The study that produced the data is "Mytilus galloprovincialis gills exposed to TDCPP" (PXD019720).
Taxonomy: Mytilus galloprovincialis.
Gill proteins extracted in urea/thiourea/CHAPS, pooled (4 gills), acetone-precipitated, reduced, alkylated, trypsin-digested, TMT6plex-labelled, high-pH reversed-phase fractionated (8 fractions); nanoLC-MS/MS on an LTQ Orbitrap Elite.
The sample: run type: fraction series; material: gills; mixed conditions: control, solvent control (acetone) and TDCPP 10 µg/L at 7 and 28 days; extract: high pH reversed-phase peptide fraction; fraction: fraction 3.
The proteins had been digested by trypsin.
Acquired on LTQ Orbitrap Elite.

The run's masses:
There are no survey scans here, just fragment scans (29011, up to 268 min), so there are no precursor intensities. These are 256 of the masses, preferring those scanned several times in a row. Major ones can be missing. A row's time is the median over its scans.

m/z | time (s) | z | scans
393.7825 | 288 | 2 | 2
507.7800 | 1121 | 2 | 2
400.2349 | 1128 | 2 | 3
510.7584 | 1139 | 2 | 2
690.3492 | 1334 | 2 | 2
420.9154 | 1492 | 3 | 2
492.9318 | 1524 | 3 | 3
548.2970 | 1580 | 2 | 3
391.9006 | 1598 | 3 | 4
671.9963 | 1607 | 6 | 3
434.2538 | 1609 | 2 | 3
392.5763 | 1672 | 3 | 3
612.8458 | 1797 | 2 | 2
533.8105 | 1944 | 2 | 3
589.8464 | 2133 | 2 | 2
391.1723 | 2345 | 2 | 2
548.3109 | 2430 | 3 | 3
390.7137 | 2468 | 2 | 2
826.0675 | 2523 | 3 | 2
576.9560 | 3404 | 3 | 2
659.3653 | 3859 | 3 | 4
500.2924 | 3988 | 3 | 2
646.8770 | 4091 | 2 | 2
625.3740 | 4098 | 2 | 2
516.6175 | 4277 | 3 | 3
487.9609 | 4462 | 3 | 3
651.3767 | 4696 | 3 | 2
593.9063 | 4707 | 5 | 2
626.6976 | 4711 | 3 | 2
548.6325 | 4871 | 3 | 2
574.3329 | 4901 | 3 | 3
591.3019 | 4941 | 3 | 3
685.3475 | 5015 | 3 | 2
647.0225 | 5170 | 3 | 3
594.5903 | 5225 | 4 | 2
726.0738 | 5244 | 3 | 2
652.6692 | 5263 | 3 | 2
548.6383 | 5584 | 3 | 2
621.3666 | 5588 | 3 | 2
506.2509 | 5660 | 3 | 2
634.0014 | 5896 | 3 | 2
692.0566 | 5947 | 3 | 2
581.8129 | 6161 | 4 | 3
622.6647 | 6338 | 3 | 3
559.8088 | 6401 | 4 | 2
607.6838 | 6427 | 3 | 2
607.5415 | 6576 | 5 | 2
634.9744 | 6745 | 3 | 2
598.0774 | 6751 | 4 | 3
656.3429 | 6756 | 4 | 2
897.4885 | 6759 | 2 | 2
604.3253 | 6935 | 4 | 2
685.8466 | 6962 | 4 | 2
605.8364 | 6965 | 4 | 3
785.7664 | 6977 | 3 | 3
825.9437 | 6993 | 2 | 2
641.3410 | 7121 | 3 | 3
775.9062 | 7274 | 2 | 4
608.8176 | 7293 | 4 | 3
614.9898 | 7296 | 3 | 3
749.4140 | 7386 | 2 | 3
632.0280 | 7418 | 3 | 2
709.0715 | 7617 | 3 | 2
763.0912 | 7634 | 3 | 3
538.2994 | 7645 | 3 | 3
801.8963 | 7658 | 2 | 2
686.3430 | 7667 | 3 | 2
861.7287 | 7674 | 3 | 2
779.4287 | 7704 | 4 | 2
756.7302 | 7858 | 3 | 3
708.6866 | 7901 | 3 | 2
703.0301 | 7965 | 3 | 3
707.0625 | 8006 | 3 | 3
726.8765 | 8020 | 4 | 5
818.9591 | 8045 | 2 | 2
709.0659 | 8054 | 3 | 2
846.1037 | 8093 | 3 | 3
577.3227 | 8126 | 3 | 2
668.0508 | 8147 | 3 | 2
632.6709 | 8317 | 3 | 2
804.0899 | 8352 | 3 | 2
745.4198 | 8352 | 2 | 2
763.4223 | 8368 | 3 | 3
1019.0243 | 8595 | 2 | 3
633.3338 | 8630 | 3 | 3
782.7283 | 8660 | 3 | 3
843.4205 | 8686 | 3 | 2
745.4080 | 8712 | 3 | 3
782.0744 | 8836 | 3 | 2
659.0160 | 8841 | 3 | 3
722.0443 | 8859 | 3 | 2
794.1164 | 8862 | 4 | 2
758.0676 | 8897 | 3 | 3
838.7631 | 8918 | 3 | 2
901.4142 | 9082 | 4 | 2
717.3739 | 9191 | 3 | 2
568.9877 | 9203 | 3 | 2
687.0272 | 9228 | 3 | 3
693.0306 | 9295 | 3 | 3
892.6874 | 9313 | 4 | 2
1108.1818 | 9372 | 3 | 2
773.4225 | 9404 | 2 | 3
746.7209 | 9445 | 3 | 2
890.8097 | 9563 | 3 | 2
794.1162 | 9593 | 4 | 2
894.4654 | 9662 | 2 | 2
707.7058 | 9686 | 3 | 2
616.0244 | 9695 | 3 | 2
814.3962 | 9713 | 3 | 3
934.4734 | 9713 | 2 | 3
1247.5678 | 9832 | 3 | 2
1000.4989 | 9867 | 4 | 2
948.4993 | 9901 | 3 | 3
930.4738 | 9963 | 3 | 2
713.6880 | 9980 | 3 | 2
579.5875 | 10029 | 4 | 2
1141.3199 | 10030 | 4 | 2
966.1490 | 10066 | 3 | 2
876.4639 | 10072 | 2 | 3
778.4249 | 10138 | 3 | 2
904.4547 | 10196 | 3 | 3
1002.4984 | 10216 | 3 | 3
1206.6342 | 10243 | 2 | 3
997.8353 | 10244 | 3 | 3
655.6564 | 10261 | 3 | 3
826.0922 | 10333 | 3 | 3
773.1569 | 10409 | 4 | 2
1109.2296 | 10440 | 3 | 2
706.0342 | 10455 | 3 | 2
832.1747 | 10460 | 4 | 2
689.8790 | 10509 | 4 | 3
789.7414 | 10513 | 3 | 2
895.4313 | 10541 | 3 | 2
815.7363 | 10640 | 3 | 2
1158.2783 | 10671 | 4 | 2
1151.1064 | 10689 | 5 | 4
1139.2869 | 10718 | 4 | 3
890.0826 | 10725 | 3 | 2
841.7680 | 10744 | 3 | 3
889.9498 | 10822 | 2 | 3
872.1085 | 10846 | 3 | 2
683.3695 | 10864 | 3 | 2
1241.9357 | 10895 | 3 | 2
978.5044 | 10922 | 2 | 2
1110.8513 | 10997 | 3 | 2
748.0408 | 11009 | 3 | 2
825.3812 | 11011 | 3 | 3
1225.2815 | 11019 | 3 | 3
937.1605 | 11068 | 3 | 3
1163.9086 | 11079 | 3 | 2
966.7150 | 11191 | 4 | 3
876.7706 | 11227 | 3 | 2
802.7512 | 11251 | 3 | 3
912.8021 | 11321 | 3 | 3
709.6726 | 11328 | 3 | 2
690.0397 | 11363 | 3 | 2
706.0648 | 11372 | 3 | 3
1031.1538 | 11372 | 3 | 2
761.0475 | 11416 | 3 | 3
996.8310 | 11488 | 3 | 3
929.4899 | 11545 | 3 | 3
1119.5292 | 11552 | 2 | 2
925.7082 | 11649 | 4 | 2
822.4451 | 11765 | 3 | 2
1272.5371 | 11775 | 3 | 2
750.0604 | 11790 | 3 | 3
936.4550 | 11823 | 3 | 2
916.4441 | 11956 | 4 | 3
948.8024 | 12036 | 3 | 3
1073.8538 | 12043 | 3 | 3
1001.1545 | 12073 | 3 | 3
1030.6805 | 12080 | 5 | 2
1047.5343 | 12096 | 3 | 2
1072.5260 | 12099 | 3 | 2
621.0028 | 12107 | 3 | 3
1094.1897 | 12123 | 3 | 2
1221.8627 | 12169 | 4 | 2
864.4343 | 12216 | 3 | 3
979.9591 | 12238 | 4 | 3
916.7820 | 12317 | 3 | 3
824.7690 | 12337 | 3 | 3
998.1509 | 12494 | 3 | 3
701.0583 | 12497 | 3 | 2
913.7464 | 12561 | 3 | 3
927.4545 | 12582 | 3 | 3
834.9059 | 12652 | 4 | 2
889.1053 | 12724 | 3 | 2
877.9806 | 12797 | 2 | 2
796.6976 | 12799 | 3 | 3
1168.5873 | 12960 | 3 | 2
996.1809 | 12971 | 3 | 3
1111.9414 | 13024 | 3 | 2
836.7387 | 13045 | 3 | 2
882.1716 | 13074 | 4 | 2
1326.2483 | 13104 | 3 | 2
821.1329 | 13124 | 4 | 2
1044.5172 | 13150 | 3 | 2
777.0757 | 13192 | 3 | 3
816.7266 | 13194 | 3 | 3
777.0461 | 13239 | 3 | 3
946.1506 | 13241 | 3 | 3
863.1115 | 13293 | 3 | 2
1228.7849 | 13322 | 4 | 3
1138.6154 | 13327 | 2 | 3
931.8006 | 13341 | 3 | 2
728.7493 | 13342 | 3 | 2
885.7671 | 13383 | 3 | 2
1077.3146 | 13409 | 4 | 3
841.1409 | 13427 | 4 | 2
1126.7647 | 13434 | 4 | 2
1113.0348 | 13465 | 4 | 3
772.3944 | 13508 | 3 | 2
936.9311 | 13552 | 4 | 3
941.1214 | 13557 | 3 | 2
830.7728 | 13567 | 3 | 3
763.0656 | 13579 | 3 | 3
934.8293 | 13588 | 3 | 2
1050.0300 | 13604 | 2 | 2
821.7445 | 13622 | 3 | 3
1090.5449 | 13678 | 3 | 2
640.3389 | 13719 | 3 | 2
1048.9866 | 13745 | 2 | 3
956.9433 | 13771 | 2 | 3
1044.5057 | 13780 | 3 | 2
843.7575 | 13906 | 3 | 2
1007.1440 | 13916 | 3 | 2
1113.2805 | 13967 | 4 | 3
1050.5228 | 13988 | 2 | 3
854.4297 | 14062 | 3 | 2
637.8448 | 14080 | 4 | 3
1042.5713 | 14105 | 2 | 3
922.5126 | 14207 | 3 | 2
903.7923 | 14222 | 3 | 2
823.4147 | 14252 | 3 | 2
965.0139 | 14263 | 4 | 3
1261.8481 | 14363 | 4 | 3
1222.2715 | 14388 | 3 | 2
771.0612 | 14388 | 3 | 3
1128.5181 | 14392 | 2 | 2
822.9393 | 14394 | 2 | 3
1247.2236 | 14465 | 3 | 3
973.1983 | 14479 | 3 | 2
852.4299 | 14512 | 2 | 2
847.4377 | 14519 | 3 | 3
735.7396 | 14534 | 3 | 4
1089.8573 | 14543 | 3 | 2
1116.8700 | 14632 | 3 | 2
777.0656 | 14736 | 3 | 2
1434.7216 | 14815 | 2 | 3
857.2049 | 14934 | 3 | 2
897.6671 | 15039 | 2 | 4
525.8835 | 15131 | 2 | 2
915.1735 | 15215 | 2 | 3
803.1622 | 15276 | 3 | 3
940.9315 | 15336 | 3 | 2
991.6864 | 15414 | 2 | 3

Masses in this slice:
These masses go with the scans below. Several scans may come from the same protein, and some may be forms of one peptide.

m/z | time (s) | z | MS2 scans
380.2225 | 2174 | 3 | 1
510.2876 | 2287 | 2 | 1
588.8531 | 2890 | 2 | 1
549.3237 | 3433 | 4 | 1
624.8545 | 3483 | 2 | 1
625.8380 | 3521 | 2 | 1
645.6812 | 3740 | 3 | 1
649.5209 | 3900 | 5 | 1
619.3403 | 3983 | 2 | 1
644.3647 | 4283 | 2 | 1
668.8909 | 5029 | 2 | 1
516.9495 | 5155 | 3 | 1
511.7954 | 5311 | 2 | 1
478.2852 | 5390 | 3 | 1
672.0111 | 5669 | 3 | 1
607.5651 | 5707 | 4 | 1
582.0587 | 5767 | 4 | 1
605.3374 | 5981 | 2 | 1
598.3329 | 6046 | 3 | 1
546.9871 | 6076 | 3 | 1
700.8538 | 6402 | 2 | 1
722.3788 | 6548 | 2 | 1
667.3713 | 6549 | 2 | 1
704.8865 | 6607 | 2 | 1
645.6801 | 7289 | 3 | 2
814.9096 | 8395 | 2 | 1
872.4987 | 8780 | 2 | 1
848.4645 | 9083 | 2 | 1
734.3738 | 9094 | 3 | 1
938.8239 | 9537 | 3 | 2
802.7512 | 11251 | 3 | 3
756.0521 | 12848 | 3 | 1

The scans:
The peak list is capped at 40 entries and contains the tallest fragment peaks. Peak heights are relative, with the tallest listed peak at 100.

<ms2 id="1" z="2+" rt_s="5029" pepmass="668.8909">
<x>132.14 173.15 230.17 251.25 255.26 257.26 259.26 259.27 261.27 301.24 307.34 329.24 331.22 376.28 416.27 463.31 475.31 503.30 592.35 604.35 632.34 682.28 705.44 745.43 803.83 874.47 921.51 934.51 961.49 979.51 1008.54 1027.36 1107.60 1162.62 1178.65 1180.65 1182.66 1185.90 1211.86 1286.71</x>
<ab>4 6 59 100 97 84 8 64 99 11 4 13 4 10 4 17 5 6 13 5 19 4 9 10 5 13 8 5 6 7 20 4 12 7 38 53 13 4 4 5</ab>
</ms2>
Proposed peptide: (+229.16)-VSSELESK(+229.16) [0.99]
Fragment matches:
* 230.17 = tag ion
* 301.24 = a1
* 329.24 = b1
* 376.28 = y1
* 416.27 = b2
* 463.31 = y2
* 475.31 = a3
* 503.30 = b3
* 592.35 = y3
* 604.35 = a4
* 632.34 = b4
* 705.44 = y4
* 745.43 = b5
* 874.47 = b6
* 921.51 = y6
* 1008.54 = y7

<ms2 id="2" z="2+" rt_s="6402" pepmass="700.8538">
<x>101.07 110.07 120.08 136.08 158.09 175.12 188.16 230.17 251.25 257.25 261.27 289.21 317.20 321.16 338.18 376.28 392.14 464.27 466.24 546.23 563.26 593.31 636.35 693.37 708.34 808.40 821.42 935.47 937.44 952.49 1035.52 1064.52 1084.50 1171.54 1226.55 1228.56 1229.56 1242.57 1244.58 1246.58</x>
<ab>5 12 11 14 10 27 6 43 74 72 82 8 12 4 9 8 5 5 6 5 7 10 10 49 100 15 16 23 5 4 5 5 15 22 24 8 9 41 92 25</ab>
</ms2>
Proposed peptide: (+229.16)-SFEDINQYR [0.99]
Fragment matches:
* 101.07 = immonium Q
* 120.08 = immonium F
* 136.08 = immonium Y
* 158.09 = y1-NH3
* 175.12 = y1
* 230.17 = tag ion
* 289.21 = a1
* 317.20 = b1
* 321.16 = y2-NH3
* 338.18 = y2
* 392.14 = int FED
* 464.27 = b2
* 466.24 = y3
* 563.26 = y4-NH3
* 593.31 = b3
* 693.37 = y5
* 708.34 = b4
* 808.40 = y6
* 821.42 = b5
* 935.47 = b6
* 937.44 = y7
* 1084.50 = y8

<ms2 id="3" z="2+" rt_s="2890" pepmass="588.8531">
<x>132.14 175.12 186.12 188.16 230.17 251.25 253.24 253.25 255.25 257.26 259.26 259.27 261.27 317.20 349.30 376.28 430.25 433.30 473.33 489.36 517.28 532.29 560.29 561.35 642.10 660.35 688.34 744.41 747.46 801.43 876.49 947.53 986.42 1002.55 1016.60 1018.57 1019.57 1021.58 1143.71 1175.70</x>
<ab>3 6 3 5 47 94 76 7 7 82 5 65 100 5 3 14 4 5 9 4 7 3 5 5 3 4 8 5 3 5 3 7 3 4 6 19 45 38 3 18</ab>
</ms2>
Proposed peptide: (+229.16)-AESVQGK(+229.16) [0.90]
Fragment matches:
* 230.17 = tag ion
* 376.28 = y1
* 430.25 = b2
* 433.30 = y2
* 517.28 = b3
* 561.35 = y3
* 744.41 = b5
* 747.46 = y5
* 801.43 = b6
* 876.49 = y6

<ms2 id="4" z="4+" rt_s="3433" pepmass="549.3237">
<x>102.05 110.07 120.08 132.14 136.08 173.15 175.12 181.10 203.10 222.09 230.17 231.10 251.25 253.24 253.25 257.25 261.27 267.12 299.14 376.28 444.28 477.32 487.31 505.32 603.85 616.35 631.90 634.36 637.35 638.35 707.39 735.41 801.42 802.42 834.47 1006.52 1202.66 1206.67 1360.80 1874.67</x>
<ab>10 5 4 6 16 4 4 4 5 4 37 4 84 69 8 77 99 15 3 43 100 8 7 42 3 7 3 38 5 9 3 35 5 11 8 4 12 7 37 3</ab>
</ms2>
Proposed peptide: (+229.16)-K(+229.16)K(+229.16)EDGDVTEEK(+229.16) [0.99]
Fragment matches:
* 102.05 = immonium E
* 230.17 = tag ion
* 376.28 = y1
* 487.31 = y2-H2O
* 505.32 = y2
* 616.35 = y3-H2O
* 634.36 = y3
* 735.41 = y4
* 834.47 = y5
* 1006.52 = y7
* 1360.80 = b6

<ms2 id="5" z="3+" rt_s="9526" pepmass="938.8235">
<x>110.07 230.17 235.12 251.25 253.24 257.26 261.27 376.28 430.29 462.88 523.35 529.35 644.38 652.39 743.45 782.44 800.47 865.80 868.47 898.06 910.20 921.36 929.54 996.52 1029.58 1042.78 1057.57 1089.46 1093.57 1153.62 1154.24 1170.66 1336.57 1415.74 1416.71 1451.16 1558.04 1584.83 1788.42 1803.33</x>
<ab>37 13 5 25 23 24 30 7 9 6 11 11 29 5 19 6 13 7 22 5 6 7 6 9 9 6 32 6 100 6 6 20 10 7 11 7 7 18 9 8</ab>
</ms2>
Proposed peptide: (+229.16)-TVVDVGQELIDEGHPQSEEFK(+229.16) [0.99]
Fragment matches:
* 110.07 = immonium H
* 230.17 = tag ion
* 235.12 = int HP
* 376.28 = y1
* 430.29 = b2
* 523.35 = y2
* 529.35 = b3
* 644.38 = b4
* 652.39 = y3
* 743.45 = b5
* 800.47 = b6
* 868.47 = y5
* 996.52 = y6
* 1029.58 = a8
* 1057.57 = b8
* 1093.57 = y7
* 1153.62 = b9-NH3
* 1170.66 = b9
* 1416.71 = y10
* 1584.83 = b13

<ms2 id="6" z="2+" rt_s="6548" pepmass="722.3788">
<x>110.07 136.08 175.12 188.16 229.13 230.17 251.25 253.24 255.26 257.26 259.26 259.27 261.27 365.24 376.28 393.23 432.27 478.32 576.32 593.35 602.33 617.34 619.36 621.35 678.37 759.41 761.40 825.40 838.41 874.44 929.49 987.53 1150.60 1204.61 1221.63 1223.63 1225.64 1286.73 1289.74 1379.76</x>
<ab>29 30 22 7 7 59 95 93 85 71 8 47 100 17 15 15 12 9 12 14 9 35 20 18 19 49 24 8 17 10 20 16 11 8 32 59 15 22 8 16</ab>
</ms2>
Proposed peptide: (+229.16)-YIDGM(+15.99)PAYLR [0.99]
Fragment matches:
* 136.08 = immonium Y
* 175.12 = y1
* 230.17 = tag ion
* 365.24 = a1
* 393.23 = b1
* 478.32 = a2
* 593.35 = a3
* 602.33 = y5-NH3
* 619.36 = y5
* 621.35 = b3
* 678.37 = b4
* 759.41 = y7-CH4SO
* 761.40 = b5-CH4SO
* 825.40 = b5
* 874.44 = y8-CH4SO
* 929.49 = b7-CH4SO
* 987.53 = y9-CH4SO

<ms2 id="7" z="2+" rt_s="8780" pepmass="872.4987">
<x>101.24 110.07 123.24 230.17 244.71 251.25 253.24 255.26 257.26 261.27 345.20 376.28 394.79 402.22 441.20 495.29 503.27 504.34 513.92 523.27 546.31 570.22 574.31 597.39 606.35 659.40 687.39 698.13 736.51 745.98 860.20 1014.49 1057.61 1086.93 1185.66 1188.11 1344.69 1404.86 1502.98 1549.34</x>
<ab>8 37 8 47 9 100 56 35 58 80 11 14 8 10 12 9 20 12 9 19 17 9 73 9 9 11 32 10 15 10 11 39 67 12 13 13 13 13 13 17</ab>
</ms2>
Proposed peptide: (+229.16)-DGTAIPDDLLQK(+229.16) [0.99]
Fragment matches:
* 230.17 = tag ion
* 345.20 = b1
* 376.28 = y1
* 402.22 = b2
* 441.20 = int IPDD
* 503.27 = b3
* 504.34 = y2
* 546.31 = a4
* 574.31 = b4
* 659.40 = a5
* 687.39 = b5
* 1014.49 = b8
* 1057.61 = y7

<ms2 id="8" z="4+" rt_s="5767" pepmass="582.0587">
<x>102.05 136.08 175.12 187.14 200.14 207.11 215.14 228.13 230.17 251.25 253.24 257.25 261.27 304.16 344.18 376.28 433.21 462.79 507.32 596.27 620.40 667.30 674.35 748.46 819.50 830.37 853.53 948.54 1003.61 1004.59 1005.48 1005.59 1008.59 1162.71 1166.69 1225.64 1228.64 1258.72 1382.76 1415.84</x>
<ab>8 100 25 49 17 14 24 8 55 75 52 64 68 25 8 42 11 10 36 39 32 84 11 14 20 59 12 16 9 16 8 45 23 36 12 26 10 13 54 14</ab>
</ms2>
Proposed peptide: (+229.16)-K(+229.16)HEAIETDIYAYEER [0.99]
Fragment matches:
* 102.05 = immonium E
* 136.08 = immonium Y
* 175.12 = y1
* 230.17 = tag ion
* 304.16 = y2
* 344.18 = int IET
* 433.21 = y3
* 462.79 = b4++
* 596.27 = y4
* 667.30 = y5
* 830.37 = y6
* 853.53 = b3
* 1166.69 = b6
* 1382.76 = b8

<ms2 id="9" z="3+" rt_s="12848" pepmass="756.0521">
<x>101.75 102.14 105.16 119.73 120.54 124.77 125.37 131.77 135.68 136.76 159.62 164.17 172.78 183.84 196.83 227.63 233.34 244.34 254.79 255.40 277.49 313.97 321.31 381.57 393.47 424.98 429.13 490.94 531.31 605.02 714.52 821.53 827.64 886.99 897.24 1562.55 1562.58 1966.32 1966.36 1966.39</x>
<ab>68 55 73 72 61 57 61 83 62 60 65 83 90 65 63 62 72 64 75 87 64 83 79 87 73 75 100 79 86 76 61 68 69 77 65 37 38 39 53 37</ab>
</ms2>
Proposed peptide: not identified

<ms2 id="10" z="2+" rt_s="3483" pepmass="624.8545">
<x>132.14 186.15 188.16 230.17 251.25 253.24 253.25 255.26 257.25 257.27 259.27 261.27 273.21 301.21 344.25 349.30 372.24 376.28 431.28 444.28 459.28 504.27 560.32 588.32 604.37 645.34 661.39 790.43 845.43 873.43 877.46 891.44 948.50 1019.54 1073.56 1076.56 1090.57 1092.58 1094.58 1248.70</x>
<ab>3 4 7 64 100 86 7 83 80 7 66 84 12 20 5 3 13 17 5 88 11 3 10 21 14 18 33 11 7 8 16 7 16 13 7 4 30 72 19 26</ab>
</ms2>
Proposed peptide: (+229.16)-AASEGPMK(+229.16) [0.99]
Fragment matches:
* 230.17 = tag ion
* 273.21 = a1
* 301.21 = b1
* 344.25 = a2
* 372.24 = b2
* 376.28 = y1
* 431.28 = a3
* 459.28 = b3
* 560.32 = a4
* 588.32 = b4
* 604.37 = y3
* 645.34 = b5
* 661.39 = y4
* 790.43 = y5
* 845.43 = a7
* 873.43 = b7
* 877.46 = y6
* 948.50 = y7
* 1248.70 = parent

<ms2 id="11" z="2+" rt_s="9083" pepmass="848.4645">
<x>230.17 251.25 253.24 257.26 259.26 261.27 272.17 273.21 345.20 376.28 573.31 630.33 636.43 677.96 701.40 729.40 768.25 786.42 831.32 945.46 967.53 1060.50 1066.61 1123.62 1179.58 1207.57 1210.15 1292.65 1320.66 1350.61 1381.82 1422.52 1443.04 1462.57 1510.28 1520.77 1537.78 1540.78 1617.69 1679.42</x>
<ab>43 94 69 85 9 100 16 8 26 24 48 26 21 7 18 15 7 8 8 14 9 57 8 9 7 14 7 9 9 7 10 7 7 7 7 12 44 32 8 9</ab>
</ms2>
Proposed peptide: (+229.16)-DLDGVSEDFIK(+229.16) [0.99]
Fragment matches:
* 230.17 = tag ion
* 345.20 = b1
* 376.28 = y1
* 573.31 = b3
* 630.33 = b4
* 636.43 = y3
* 701.40 = a5
* 729.40 = b5
* 945.46 = b7
* 967.53 = y6
* 1060.50 = b8
* 1066.61 = y7
* 1123.62 = y8
* 1207.57 = b9
* 1292.65 = a10
* 1320.66 = b10

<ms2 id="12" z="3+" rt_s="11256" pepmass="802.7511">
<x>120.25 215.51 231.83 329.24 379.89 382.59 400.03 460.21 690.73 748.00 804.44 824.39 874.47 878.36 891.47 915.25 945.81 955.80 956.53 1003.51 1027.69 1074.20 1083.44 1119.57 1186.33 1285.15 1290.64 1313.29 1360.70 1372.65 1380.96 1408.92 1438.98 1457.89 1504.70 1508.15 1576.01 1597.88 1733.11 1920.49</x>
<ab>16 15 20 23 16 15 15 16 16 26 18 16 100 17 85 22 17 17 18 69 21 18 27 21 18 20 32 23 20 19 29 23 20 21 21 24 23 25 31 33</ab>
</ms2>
Proposed peptide: (+229.16)-VIESTDELGNDLSGVMTLQR [0.90]
Fragment matches:
* 329.24 = b1
* 804.44 = y7
* 824.39 = y15++
* 874.47 = b6
* 891.47 = y8
* 1003.51 = b7
* 1119.57 = y10
* 1290.64 = y12

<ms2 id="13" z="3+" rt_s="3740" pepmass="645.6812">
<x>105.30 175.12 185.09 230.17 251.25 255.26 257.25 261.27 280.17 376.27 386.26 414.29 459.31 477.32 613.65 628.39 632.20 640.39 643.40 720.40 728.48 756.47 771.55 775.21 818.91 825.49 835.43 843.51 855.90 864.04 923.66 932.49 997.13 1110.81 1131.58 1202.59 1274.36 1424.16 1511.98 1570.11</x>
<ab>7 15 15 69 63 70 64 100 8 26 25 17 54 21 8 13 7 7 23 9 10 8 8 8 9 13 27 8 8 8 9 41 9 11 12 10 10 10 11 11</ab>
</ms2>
Proposed peptide: TK(+229.16)PSISC(+57.02)PDDQTK(+229.16) [0.99]
Fragment matches:
* 230.17 = tag ion
* 376.27 = y1
* 459.31 = b2
* 477.32 = y2
* 643.40 = b4
* 720.40 = y4
* 728.48 = a5
* 756.47 = b5
* 835.43 = y5
* 843.51 = b6
* 932.49 = y6

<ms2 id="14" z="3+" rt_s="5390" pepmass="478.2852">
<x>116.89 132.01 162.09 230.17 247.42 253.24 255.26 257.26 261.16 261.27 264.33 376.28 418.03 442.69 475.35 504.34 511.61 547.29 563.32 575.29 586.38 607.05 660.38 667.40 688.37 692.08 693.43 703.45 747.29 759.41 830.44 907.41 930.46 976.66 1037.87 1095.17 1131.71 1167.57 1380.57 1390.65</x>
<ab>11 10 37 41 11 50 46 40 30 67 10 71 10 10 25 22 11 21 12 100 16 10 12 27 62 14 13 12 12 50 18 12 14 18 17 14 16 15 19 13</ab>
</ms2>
Proposed peptide: (+229.16)-ESELAAQVK(+229.16) [0.99]
Fragment matches:
* 230.17 = tag ion
* 376.28 = y1
* 475.35 = y2
* 547.29 = a3
* 575.29 = b3
* 586.38 = y3-NH3
* 688.37 = b4
* 759.41 = b5
* 830.44 = b6

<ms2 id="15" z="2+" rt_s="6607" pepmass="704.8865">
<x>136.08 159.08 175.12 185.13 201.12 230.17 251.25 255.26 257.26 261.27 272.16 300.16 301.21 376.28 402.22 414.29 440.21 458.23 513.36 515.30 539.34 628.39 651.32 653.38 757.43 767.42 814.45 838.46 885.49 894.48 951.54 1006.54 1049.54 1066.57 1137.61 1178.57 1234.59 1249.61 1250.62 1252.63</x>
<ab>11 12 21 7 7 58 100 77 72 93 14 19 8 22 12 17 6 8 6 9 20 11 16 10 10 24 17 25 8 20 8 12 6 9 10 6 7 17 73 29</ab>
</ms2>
Proposed peptide: SAIADLANNYK(+229.16) [0.99]
Fragment matches:
* 136.08 = immonium Y
* 159.08 = b2
* 230.17 = tag ion
* 272.16 = b3
* 300.16 = int IAD
* 376.28 = y1
* 440.21 = b5-H2O
* 458.23 = b5
* 539.34 = y2
* 653.38 = y3
* 767.42 = y4
* 838.46 = y5
* 951.54 = y6
* 1049.54 = y7-NH3
* 1066.57 = y7
* 1137.61 = y8

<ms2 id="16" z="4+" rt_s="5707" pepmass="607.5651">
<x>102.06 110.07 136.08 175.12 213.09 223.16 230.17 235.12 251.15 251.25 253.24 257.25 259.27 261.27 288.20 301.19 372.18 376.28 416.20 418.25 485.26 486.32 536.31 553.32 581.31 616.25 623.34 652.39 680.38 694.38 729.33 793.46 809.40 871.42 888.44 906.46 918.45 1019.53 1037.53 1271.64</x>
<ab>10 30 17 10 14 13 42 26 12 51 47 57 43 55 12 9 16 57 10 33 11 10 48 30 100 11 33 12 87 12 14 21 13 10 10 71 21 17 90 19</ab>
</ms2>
Proposed peptide: (+229.16)-TSYVIEDPHHIPDASC(+57.02)K(+229.16) [0.99]
Fragment matches:
* 102.06 = immonium E
* 110.07 = immonium H
* 136.08 = immonium Y
* 213.09 = int DP
* 223.16 = int HI-CO
* 230.17 = tag ion
* 235.12 = int PH
* 251.15 = int HI
* 372.18 = int PHH
* 376.28 = y1
* 418.25 = b2
* 485.26 = int PHHI
* 536.31 = y2
* 553.32 = a3
* 581.31 = b3
* 623.34 = y3
* 652.39 = a4
* 680.38 = b4
* 694.38 = y4
* 793.46 = b5
* 809.40 = y5
* 888.44 = y6-H2O
* 906.46 = y6
* 1019.53 = y7
* 1037.53 = b7
* 1271.64 = b9

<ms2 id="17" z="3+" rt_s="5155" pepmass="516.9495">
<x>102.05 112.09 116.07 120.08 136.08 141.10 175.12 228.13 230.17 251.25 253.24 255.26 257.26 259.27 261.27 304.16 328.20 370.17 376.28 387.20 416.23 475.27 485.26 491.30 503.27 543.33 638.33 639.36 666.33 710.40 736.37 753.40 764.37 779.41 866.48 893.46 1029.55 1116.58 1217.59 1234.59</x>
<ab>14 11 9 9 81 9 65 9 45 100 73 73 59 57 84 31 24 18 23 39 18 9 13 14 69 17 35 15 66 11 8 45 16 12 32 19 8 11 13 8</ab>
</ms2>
Proposed peptide: (+229.16)-GESYLNLRPDR [0.99]
Fragment matches:
* 102.05 = immonium E
* 112.09 = immonium R-NH3
* 136.08 = immonium Y
* 175.12 = y1
* 228.13 = int LN
* 230.17 = tag ion
* 370.17 = y3-NH3
* 387.20 = y3
* 416.23 = b2
* 475.27 = a3
* 485.26 = b3-H2O
* 503.27 = b3
* 638.33 = a4
* 639.36 = y5-NH3
* 666.33 = b4
* 753.40 = y6-NH3
* 779.41 = b5
* 866.48 = y7-NH3
* 893.46 = b6
* 1029.55 = y8-NH3
* 1116.58 = y9-NH3

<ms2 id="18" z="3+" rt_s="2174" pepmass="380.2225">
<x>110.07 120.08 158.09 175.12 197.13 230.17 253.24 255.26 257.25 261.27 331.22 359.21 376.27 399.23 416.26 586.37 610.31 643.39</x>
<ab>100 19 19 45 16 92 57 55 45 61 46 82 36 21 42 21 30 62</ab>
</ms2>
Proposed peptide: (+229.16)-EHGGIQIR [0.99]
Fragment matches:
* 110.07 = immonium H
* 158.09 = y1-NH3
* 175.12 = y1
* 230.17 = tag ion
* 331.22 = a1
* 359.21 = b1
* 399.23 = y3-NH3
* 416.26 = y3
* 586.37 = y5
* 610.31 = b4
* 643.39 = y6

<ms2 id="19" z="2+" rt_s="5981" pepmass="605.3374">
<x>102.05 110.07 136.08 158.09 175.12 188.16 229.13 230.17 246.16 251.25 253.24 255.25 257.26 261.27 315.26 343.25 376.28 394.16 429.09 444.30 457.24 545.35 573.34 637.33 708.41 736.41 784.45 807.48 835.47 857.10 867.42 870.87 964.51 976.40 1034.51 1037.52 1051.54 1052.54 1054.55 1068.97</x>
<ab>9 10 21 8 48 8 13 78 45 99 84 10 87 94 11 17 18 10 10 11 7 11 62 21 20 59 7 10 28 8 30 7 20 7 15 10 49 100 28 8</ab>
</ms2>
Proposed peptide: (+229.16)-LTEYVEAR [0.99]
Fragment matches:
* 102.05 = immonium E
* 136.08 = immonium Y
* 158.09 = y1-NH3
* 175.12 = y1
* 229.13 = y2-NH3
* 230.17 = tag ion
* 246.16 = y2
* 315.26 = a1
* 343.25 = b1
* 394.16 = int TEY
* 444.30 = b2
* 457.24 = y4-NH3
* 545.35 = a3
* 573.34 = b3
* 637.33 = y5
* 708.41 = a4
* 736.41 = b4
* 807.48 = a5
* 835.47 = b5
* 867.42 = y7
* 964.51 = b6

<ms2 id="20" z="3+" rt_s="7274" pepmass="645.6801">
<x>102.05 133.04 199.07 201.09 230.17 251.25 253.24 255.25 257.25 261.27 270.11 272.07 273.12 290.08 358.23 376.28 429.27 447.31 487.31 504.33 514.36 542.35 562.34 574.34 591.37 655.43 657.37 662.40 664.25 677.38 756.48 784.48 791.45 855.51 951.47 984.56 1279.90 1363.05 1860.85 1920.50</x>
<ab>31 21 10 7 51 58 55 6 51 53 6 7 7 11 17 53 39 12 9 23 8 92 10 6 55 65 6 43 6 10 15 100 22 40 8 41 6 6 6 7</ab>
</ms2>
Proposed peptide: (+229.16)-QALLEAEC(+57.02)EASQK(+229.16) [0.99]
Fragment matches:
* 102.05 = immonium E
* 133.04 = immonium C(cam)
* 201.09 = int EA
* 230.17 = tag ion
* 272.07 = int EC(+57.02)-H2O
* 290.08 = int EC(+57.02)
* 358.23 = b1
* 376.28 = y1
* 429.27 = b2
* 487.31 = y2-NH3
* 504.33 = y2
* 514.36 = a3
* 542.35 = b3
* 574.34 = y3-NH3
* 591.37 = y3
* 655.43 = b4
* 662.40 = y4
* 756.48 = a5
* 784.48 = b5
* 791.45 = y5
* 855.51 = b6
* 951.47 = y6
* 984.56 = b7

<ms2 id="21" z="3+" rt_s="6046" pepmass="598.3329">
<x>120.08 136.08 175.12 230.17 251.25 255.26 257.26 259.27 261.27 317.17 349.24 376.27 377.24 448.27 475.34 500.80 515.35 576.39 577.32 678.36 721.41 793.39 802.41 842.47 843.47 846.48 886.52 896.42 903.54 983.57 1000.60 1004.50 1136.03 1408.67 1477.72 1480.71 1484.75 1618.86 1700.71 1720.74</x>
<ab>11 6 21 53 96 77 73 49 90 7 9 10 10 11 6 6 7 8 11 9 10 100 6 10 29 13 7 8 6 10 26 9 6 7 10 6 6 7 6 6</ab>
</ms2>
Proposed peptide: (+229.16)-FAETDPEELK(+229.16)R [0.99]
Fragment matches:
* 120.08 = immonium F
* 175.12 = y1
* 230.17 = tag ion
* 349.24 = a1
* 377.24 = b1
* 448.27 = b2
* 500.80 = y6++
* 515.35 = y2-NH3
* 577.32 = b3
* 678.36 = b4
* 793.39 = b5
* 886.52 = y5-NH3
* 903.54 = y5
* 983.57 = y6-NH3
* 1000.60 = y6
* 1618.86 = b10

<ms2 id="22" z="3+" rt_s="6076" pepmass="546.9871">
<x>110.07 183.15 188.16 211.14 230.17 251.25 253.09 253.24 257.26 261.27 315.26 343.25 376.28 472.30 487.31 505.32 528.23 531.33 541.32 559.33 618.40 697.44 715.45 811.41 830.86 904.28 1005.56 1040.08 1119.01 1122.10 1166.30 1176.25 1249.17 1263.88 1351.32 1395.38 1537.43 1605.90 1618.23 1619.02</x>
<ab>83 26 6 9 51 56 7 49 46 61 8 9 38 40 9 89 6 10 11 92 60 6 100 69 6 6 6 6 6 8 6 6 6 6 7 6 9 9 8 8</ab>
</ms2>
Proposed peptide: (+229.16)-IESHDLPIEK(+229.16) [0.99]
Fragment matches:
* 110.07 = immonium H
* 183.15 = int LP-CO
* 211.14 = int LP
* 230.17 = tag ion
* 253.09 = int HD
* 315.26 = a1
* 343.25 = b1
* 376.28 = y1
* 472.30 = b2
* 487.31 = y2-H2O
* 505.32 = y2
* 531.33 = a3
* 559.33 = b3
* 618.40 = y3
* 697.44 = y4-H2O
* 715.45 = y4
* 811.41 = b5

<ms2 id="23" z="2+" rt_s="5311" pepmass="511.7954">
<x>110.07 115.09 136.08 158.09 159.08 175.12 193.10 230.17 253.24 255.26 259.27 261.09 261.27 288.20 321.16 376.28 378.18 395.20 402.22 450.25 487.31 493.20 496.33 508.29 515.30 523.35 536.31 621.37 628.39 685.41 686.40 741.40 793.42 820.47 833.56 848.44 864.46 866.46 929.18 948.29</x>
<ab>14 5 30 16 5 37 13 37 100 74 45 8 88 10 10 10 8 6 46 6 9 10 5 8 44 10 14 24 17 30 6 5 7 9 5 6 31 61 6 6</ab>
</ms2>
Proposed peptide: (+229.16)-GDIGLYR [0.25]; else (+229.16)-GDILGYR [0.20]
The order of two neighbouring residues is in doubt.
Fragment matches (first sequence):
* 136.08 = immonium Y
* 158.09 = y1-NH3
* 175.12 = y1
* 230.17 = tag ion
* 321.16 = y2-NH3
* 402.22 = b2
* 487.31 = a3
* 508.29 = y4
* 515.30 = b3
* 621.37 = y5
* 685.41 = b5

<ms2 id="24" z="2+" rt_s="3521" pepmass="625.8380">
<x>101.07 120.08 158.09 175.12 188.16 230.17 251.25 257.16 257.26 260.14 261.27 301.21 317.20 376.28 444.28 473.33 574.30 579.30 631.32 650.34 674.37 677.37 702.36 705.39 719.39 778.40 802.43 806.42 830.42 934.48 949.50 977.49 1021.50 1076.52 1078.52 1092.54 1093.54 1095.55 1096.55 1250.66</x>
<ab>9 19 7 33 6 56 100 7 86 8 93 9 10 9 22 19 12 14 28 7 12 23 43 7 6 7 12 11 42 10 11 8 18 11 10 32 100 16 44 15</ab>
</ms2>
Proposed peptide: (+229.16)-SQEGAQFVR [0.99]
Fragment matches:
* 101.07 = immonium Q
* 120.08 = immonium F
* 158.09 = y1-NH3
* 175.12 = y1
* 230.17 = tag ion
* 257.16 = y2-NH3
* 317.20 = b1
* 574.30 = b3
* 631.32 = b4
* 674.37 = a5
* 677.37 = y6
* 702.36 = b5
* 802.43 = a6
* 806.42 = y7
* 830.42 = b6
* 934.48 = y8
* 949.50 = a7
* 977.49 = b7
* 1250.66 = parent

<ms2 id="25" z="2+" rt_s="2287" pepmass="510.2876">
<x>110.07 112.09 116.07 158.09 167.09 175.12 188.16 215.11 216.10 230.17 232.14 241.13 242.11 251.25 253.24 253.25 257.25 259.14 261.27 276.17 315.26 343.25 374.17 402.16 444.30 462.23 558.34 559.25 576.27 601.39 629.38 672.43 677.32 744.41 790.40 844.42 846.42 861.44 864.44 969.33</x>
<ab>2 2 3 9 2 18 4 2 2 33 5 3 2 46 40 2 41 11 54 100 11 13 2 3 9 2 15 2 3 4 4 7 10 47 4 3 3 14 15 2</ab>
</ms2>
Proposed peptide: (+229.16)-ITNADTR [0.99]
Fragment matches:
* 112.09 = immonium R-NH3
* 158.09 = y1-NH3
* 175.12 = y1
* 216.10 = int TN
* 230.17 = tag ion
* 259.14 = y2-NH3
* 276.17 = y2
* 315.26 = a1
* 343.25 = b1
* 374.17 = y3-NH3
* 402.16 = int TNAD
* 444.30 = b2
* 462.23 = y4
* 558.34 = b3
* 559.25 = y5-NH3
* 576.27 = y5
* 601.39 = a4
* 629.38 = b4
* 677.32 = y6
* 744.41 = b5

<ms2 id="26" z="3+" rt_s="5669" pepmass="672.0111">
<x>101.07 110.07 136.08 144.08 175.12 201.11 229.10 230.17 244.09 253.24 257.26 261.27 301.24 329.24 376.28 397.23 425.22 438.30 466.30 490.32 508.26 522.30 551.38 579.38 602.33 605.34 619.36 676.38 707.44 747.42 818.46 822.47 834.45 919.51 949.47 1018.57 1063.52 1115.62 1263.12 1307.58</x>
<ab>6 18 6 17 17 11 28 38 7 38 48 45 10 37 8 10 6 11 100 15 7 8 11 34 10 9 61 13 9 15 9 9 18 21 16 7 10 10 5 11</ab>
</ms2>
Proposed peptide: (+229.16)-VHIQDENDNTPTFVR [0.99]
Fragment matches:
* 101.07 = immonium Q
* 110.07 = immonium H
* 175.12 = y1
* 230.17 = tag ion
* 244.09 = int QD
* 301.24 = a1
* 329.24 = b1
* 438.30 = a2
* 466.30 = b2
* 522.30 = y4
* 551.38 = a3
* 579.38 = b3
* 602.33 = y5-NH3
* 619.36 = y5
* 707.44 = b4
* 822.47 = b5
* 834.45 = y7
* 949.47 = y8
* 1063.52 = y9
* 1307.58 = y11

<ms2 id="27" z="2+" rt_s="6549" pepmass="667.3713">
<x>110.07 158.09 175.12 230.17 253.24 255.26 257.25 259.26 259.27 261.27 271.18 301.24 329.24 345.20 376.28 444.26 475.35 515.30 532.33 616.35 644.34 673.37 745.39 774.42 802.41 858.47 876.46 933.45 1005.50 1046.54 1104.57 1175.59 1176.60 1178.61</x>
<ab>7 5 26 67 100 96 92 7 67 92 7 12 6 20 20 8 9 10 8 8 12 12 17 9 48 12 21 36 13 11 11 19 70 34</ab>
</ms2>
Proposed peptide: (+229.16)-VQ(+0.98)GTGEMILR [0.99]
Fragment matches:
* 158.09 = y1-NH3
* 175.12 = y1
* 230.17 = tag ion
* 271.18 = y2-NH3
* 301.24 = a1
* 329.24 = b1
* 515.30 = b3
* 532.33 = y4
* 616.35 = b4
* 644.34 = y5-NH3
* 673.37 = b5
* 774.42 = a6
* 802.41 = b6
* 876.46 = y8
* 933.45 = b7
* 1005.50 = y9
* 1046.54 = b8

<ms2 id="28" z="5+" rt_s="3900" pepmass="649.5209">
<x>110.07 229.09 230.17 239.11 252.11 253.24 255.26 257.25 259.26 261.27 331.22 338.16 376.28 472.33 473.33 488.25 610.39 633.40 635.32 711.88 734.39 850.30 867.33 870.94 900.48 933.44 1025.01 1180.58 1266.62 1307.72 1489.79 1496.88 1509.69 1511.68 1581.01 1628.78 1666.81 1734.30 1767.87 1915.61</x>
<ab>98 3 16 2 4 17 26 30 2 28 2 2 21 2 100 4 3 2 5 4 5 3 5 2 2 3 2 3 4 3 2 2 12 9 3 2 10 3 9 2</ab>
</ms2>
Proposed peptide: (+229.16)-EEFVK(+229.16)TDDEDTHNNSADGGNHPK(+229.16) [0.90]
Fragment matches:
* 110.07 = immonium H
* 229.09 = int NN
* 230.17 = tag ion
* 239.11 = int TH
* 252.11 = int HN
* 331.22 = a1
* 376.28 = y1
* 473.33 = y2
* 488.25 = b2
* 610.39 = y3
* 635.32 = b3
* 711.88 = b8++
* 734.39 = b4
* 1307.72 = b7
* 1666.81 = b10
* 1767.87 = b11

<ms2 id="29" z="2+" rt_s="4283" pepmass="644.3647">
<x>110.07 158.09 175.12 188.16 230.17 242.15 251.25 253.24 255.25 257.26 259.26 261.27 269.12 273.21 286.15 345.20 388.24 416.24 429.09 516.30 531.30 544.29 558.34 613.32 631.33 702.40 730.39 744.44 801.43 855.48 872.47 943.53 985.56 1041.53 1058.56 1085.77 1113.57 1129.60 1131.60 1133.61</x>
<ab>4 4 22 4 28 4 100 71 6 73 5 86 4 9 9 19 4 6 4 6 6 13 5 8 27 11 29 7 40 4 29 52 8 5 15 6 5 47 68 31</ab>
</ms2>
Proposed peptide: (+229.16)-DAQSVAALQR [0.99]
Fragment matches:
* 158.09 = y1-NH3
* 175.12 = y1
* 230.17 = tag ion
* 242.15 = int VAA
* 286.15 = y2-NH3
* 345.20 = b1
* 388.24 = a2
* 416.24 = b2
* 516.30 = a3
* 544.29 = b3
* 558.34 = y5
* 613.32 = b4-H2O
* 631.33 = b4
* 702.40 = a5
* 730.39 = b5
* 744.44 = y7
* 801.43 = b6
* 855.48 = y8-NH3
* 872.47 = b7
* 943.53 = y9
* 985.56 = b8

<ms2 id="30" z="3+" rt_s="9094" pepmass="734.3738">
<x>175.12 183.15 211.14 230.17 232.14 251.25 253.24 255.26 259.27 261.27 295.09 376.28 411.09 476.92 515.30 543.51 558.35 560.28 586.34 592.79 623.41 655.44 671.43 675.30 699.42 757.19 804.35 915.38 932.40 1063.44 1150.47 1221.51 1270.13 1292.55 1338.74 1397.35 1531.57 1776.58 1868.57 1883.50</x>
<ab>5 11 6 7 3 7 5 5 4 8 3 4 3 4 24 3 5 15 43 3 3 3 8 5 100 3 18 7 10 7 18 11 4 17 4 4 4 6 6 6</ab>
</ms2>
Proposed peptide: (+229.16)-VADALPLAASMQEDEQAGR [0.99]
Fragment matches:
* 175.12 = y1
* 183.15 = int LP-CO
* 211.14 = int LP
* 230.17 = tag ion
* 232.14 = y2
* 515.30 = b3
* 558.35 = a4
* 560.28 = y5
* 586.34 = b4
* 671.43 = a5
* 675.30 = y6
* 699.42 = b5
* 804.35 = y7
* 915.38 = y8-NH3
* 932.40 = y8
* 1063.44 = y9
* 1150.47 = y10
* 1221.51 = y11
* 1292.55 = y12

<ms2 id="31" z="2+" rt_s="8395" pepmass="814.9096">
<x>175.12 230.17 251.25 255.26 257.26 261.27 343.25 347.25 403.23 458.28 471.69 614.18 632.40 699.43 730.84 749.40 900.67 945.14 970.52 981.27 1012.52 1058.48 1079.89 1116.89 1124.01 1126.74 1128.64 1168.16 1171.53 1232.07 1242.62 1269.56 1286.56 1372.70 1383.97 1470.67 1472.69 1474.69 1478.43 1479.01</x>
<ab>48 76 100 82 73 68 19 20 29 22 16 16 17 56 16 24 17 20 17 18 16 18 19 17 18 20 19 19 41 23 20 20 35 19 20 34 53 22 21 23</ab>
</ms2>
Proposed peptide: (+229.16)-LDAGYNTFDIDR [0.90]
Fragment matches:
* 175.12 = y1
* 230.17 = tag ion
* 343.25 = b1
* 403.23 = y3
* 458.28 = b2
* 749.40 = b5
* 1171.53 = y10
* 1269.56 = y11-NH3
* 1286.56 = y11

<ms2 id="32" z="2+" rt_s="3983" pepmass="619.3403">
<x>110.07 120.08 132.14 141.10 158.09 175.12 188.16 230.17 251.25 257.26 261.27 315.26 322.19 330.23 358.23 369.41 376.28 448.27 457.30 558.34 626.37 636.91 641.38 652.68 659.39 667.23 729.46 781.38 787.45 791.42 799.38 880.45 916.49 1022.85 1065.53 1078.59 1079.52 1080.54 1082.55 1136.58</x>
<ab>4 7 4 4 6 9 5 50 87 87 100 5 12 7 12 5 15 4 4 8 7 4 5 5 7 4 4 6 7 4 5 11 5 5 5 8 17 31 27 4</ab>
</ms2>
Proposed peptide: (+229.16)-QVTTQEFR [0.99]
Fragment matches:
* 120.08 = immonium F
* 158.09 = y1-NH3
* 175.12 = y1
* 230.17 = tag ion
* 322.19 = y2
* 330.23 = a1
* 358.23 = b1
* 457.30 = b2
* 558.34 = b3
* 641.38 = b4-H2O
* 659.39 = b4
* 781.38 = y6
* 787.45 = b5
* 880.45 = y7
* 916.49 = b6

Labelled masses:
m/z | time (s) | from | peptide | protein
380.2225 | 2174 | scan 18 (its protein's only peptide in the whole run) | (+229.16)-EHGGIQIR | HSac2 domain-containing protein (A0A8B6HL43) (rests on one peptide)
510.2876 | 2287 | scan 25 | (+229.16)-ITNADTR | Septin 7 (A0A8B6EAT0)
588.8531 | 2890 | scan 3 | (+229.16)-AESVQGK(+229.16) | Spectrin beta chain (A0A8B6DFY0)
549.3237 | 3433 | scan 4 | (+229.16)-K(+229.16)K(+229.16)EDGDVTEEK(+229.16) | Endoplasmic reticulum transmembrane protein (A0A8B6F1A7)
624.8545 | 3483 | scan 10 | (+229.16)-AASEGPMK(+229.16) | Glyceraldehyde-3-phosphate dehydrogenase (A0A8B6DZ81)
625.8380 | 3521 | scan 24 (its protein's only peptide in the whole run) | (+229.16)-SQEGAQFVR | Eukaryotic peptide chain release factor subunit 1 (A0A8B6H4V7) (rests on one peptide)
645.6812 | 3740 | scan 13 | TK(+229.16)PSISC(+57.02)PDDQTK(+229.16) | Laminin G domain-containing protein (A0A8B6CD52)
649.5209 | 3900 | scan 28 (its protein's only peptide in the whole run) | (+229.16)-EEFVK(+229.16)TDDEDTHNNSADGGNHPK(+229.16) | Apextrin C-terminal domain-containing protein (A0A8B6ECZ6) (rests on one peptide)
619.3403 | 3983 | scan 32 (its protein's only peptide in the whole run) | (+229.16)-QVTTQEFR | Thioredoxin domain-containing protein (A0A8B6D231) (rests on one peptide)
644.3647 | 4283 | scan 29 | (+229.16)-DAQSVAALQR | Spectrin beta chain (A0A8B6DFY0)
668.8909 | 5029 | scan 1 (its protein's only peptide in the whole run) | (+229.16)-VSSELESK(+229.16) | C-type lectin domain-containing protein (A0A8B6EJ95) (rests on one peptide)
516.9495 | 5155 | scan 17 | (+229.16)-GESYLNLRPDR | Aconitate hydratase, mitochondrial (A0A8B6CGZ3)
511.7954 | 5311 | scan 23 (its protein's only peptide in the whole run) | (+229.16)-GDIGLYR (only a guess) | Ig-like domain-containing protein (A0A8B6DU00), if the peptide is right (rests on one peptide)
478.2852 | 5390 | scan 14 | (+229.16)-ESELAAQVK(+229.16) | Endoplasmic reticulum transmembrane protein (A0A8B6F1A7)
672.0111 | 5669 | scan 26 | (+229.16)-VHIQDENDNTPTFVR | Protocadherin Fat 4 (A0A8B6E396)
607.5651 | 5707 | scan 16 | (+229.16)-TSYVIEDPHHIPDASC(+57.02)K(+229.16) | Uncharacterized protein (A0A8B6G8X2)
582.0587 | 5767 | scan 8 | (+229.16)-K(+229.16)HEAIETDIYAYEER | Spectrin beta chain (A0A8B6DFY0)
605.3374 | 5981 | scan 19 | (+229.16)-LTEYVEAR | Uncharacterized protein (A0A8B6G8X2)
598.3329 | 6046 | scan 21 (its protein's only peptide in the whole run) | (+229.16)-FAETDPEELK(+229.16)R | Tubulin-folding cofactor B (A0A8B6E569) (rests on one peptide)
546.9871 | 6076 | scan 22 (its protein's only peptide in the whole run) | (+229.16)-IESHDLPIEK(+229.16) | Ubiquitin carboxyl-terminal hydrolase 7 (A0A8B6CAT0) (rests on one peptide)
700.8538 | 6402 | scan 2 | (+229.16)-SFEDINQYR | small monomeric GTPase (A0A8B6DDK2)
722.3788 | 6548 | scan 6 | (+229.16)-YIDGM(+15.99)PAYLR | Laminin G domain-containing protein (A0A8B6CD52)
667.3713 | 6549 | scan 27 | (+229.16)-VQ(+0.98)GTGEMILR | Protocadherin Fat 4 (A0A8B6E396)
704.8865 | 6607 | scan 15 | SAIADLANNYK(+229.16) | Aconitate hydratase, mitochondrial (A0A8B6CGZ3)
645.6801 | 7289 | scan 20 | (+229.16)-QALLEAEC(+57.02)EASQK(+229.16) | Endoplasmic reticulum transmembrane protein (A0A8B6F1A7)
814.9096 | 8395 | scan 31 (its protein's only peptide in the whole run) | (+229.16)-LDAGYNTFDIDR | ATP synthase, H+ transporting, mitochondrial F0 complex, subunit s (A0A8B6BQ31) (rests on one peptide)
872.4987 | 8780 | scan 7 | (+229.16)-DGTAIPDDLLQK(+229.16) | Patched 1 (A0A8B6DY98)
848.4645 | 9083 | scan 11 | (+229.16)-DLDGVSEDFIK(+229.16) | Patched 1 (A0A8B6DY98)
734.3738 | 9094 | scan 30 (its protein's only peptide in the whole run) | (+229.16)-VADALPLAASMQEDEQAGR | Vesicle-trafficking protein SEC22b (A0A8B6CZA2) (rests on one peptide)
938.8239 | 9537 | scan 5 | (+229.16)-TVVDVGQELIDEGHPQSEEFK(+229.16) | Spectrin beta chain (A0A8B6DFY0)
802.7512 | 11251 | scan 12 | (+229.16)-VIESTDELGNDLSGVMTLQR | Spectrin beta chain (A0A8B6DFY0)
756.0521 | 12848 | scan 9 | no label | -

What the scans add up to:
- Scans 3, 5, 8, 12 and 29: 5 peptides of Spectrin beta chain (MGAL_10B079156, A0A8B6DFY0). These scans cover residues 277-283, 458-472, 976-995, 1543-1563 and 1834-1843 of its 2419 residues.
- Scans 4, 14 and 20: 3 peptides of Endoplasmic reticulum transmembrane protein (MGAL_10B048611, A0A8B6F1A7). These scans cover residues 88-96, 127-139 and 162-172 of its 235 residues.
- Scans 6 and 13: 2 peptides of Laminin G domain-containing protein (MGAL_10B092396A, A0A8B6CD52). These scans cover residues 4-13 and 211-223 of its 352 residues.
- Scans 7 and 11: 2 peptides of Patched 1 (MGAL_10B005736, A0A8B6DY98). These scans cover residues 1154-1164 and 1486-1497 of its 1638 residues.
- Scans 15 and 17: 2 peptides of Aconitate hydratase, mitochondrial (MGAL_10B008954, A0A8B6CGZ3). These scans cover residues 87-97 and 315-325 of its 782 residues.
- Scans 16 and 19: 2 peptides of Uncharacterized protein (MGAL_10B026465, A0A8B6G8X2). These scans cover residues 230-246 and 274-281 of its 292 residues.
- Scans 26 and 27: 2 peptides of Protocadherin Fat 4 (MGAL_10B034326, A0A8B6E396). These scans cover residues 1069-1083 and 1252-1261 of its 1910 residues.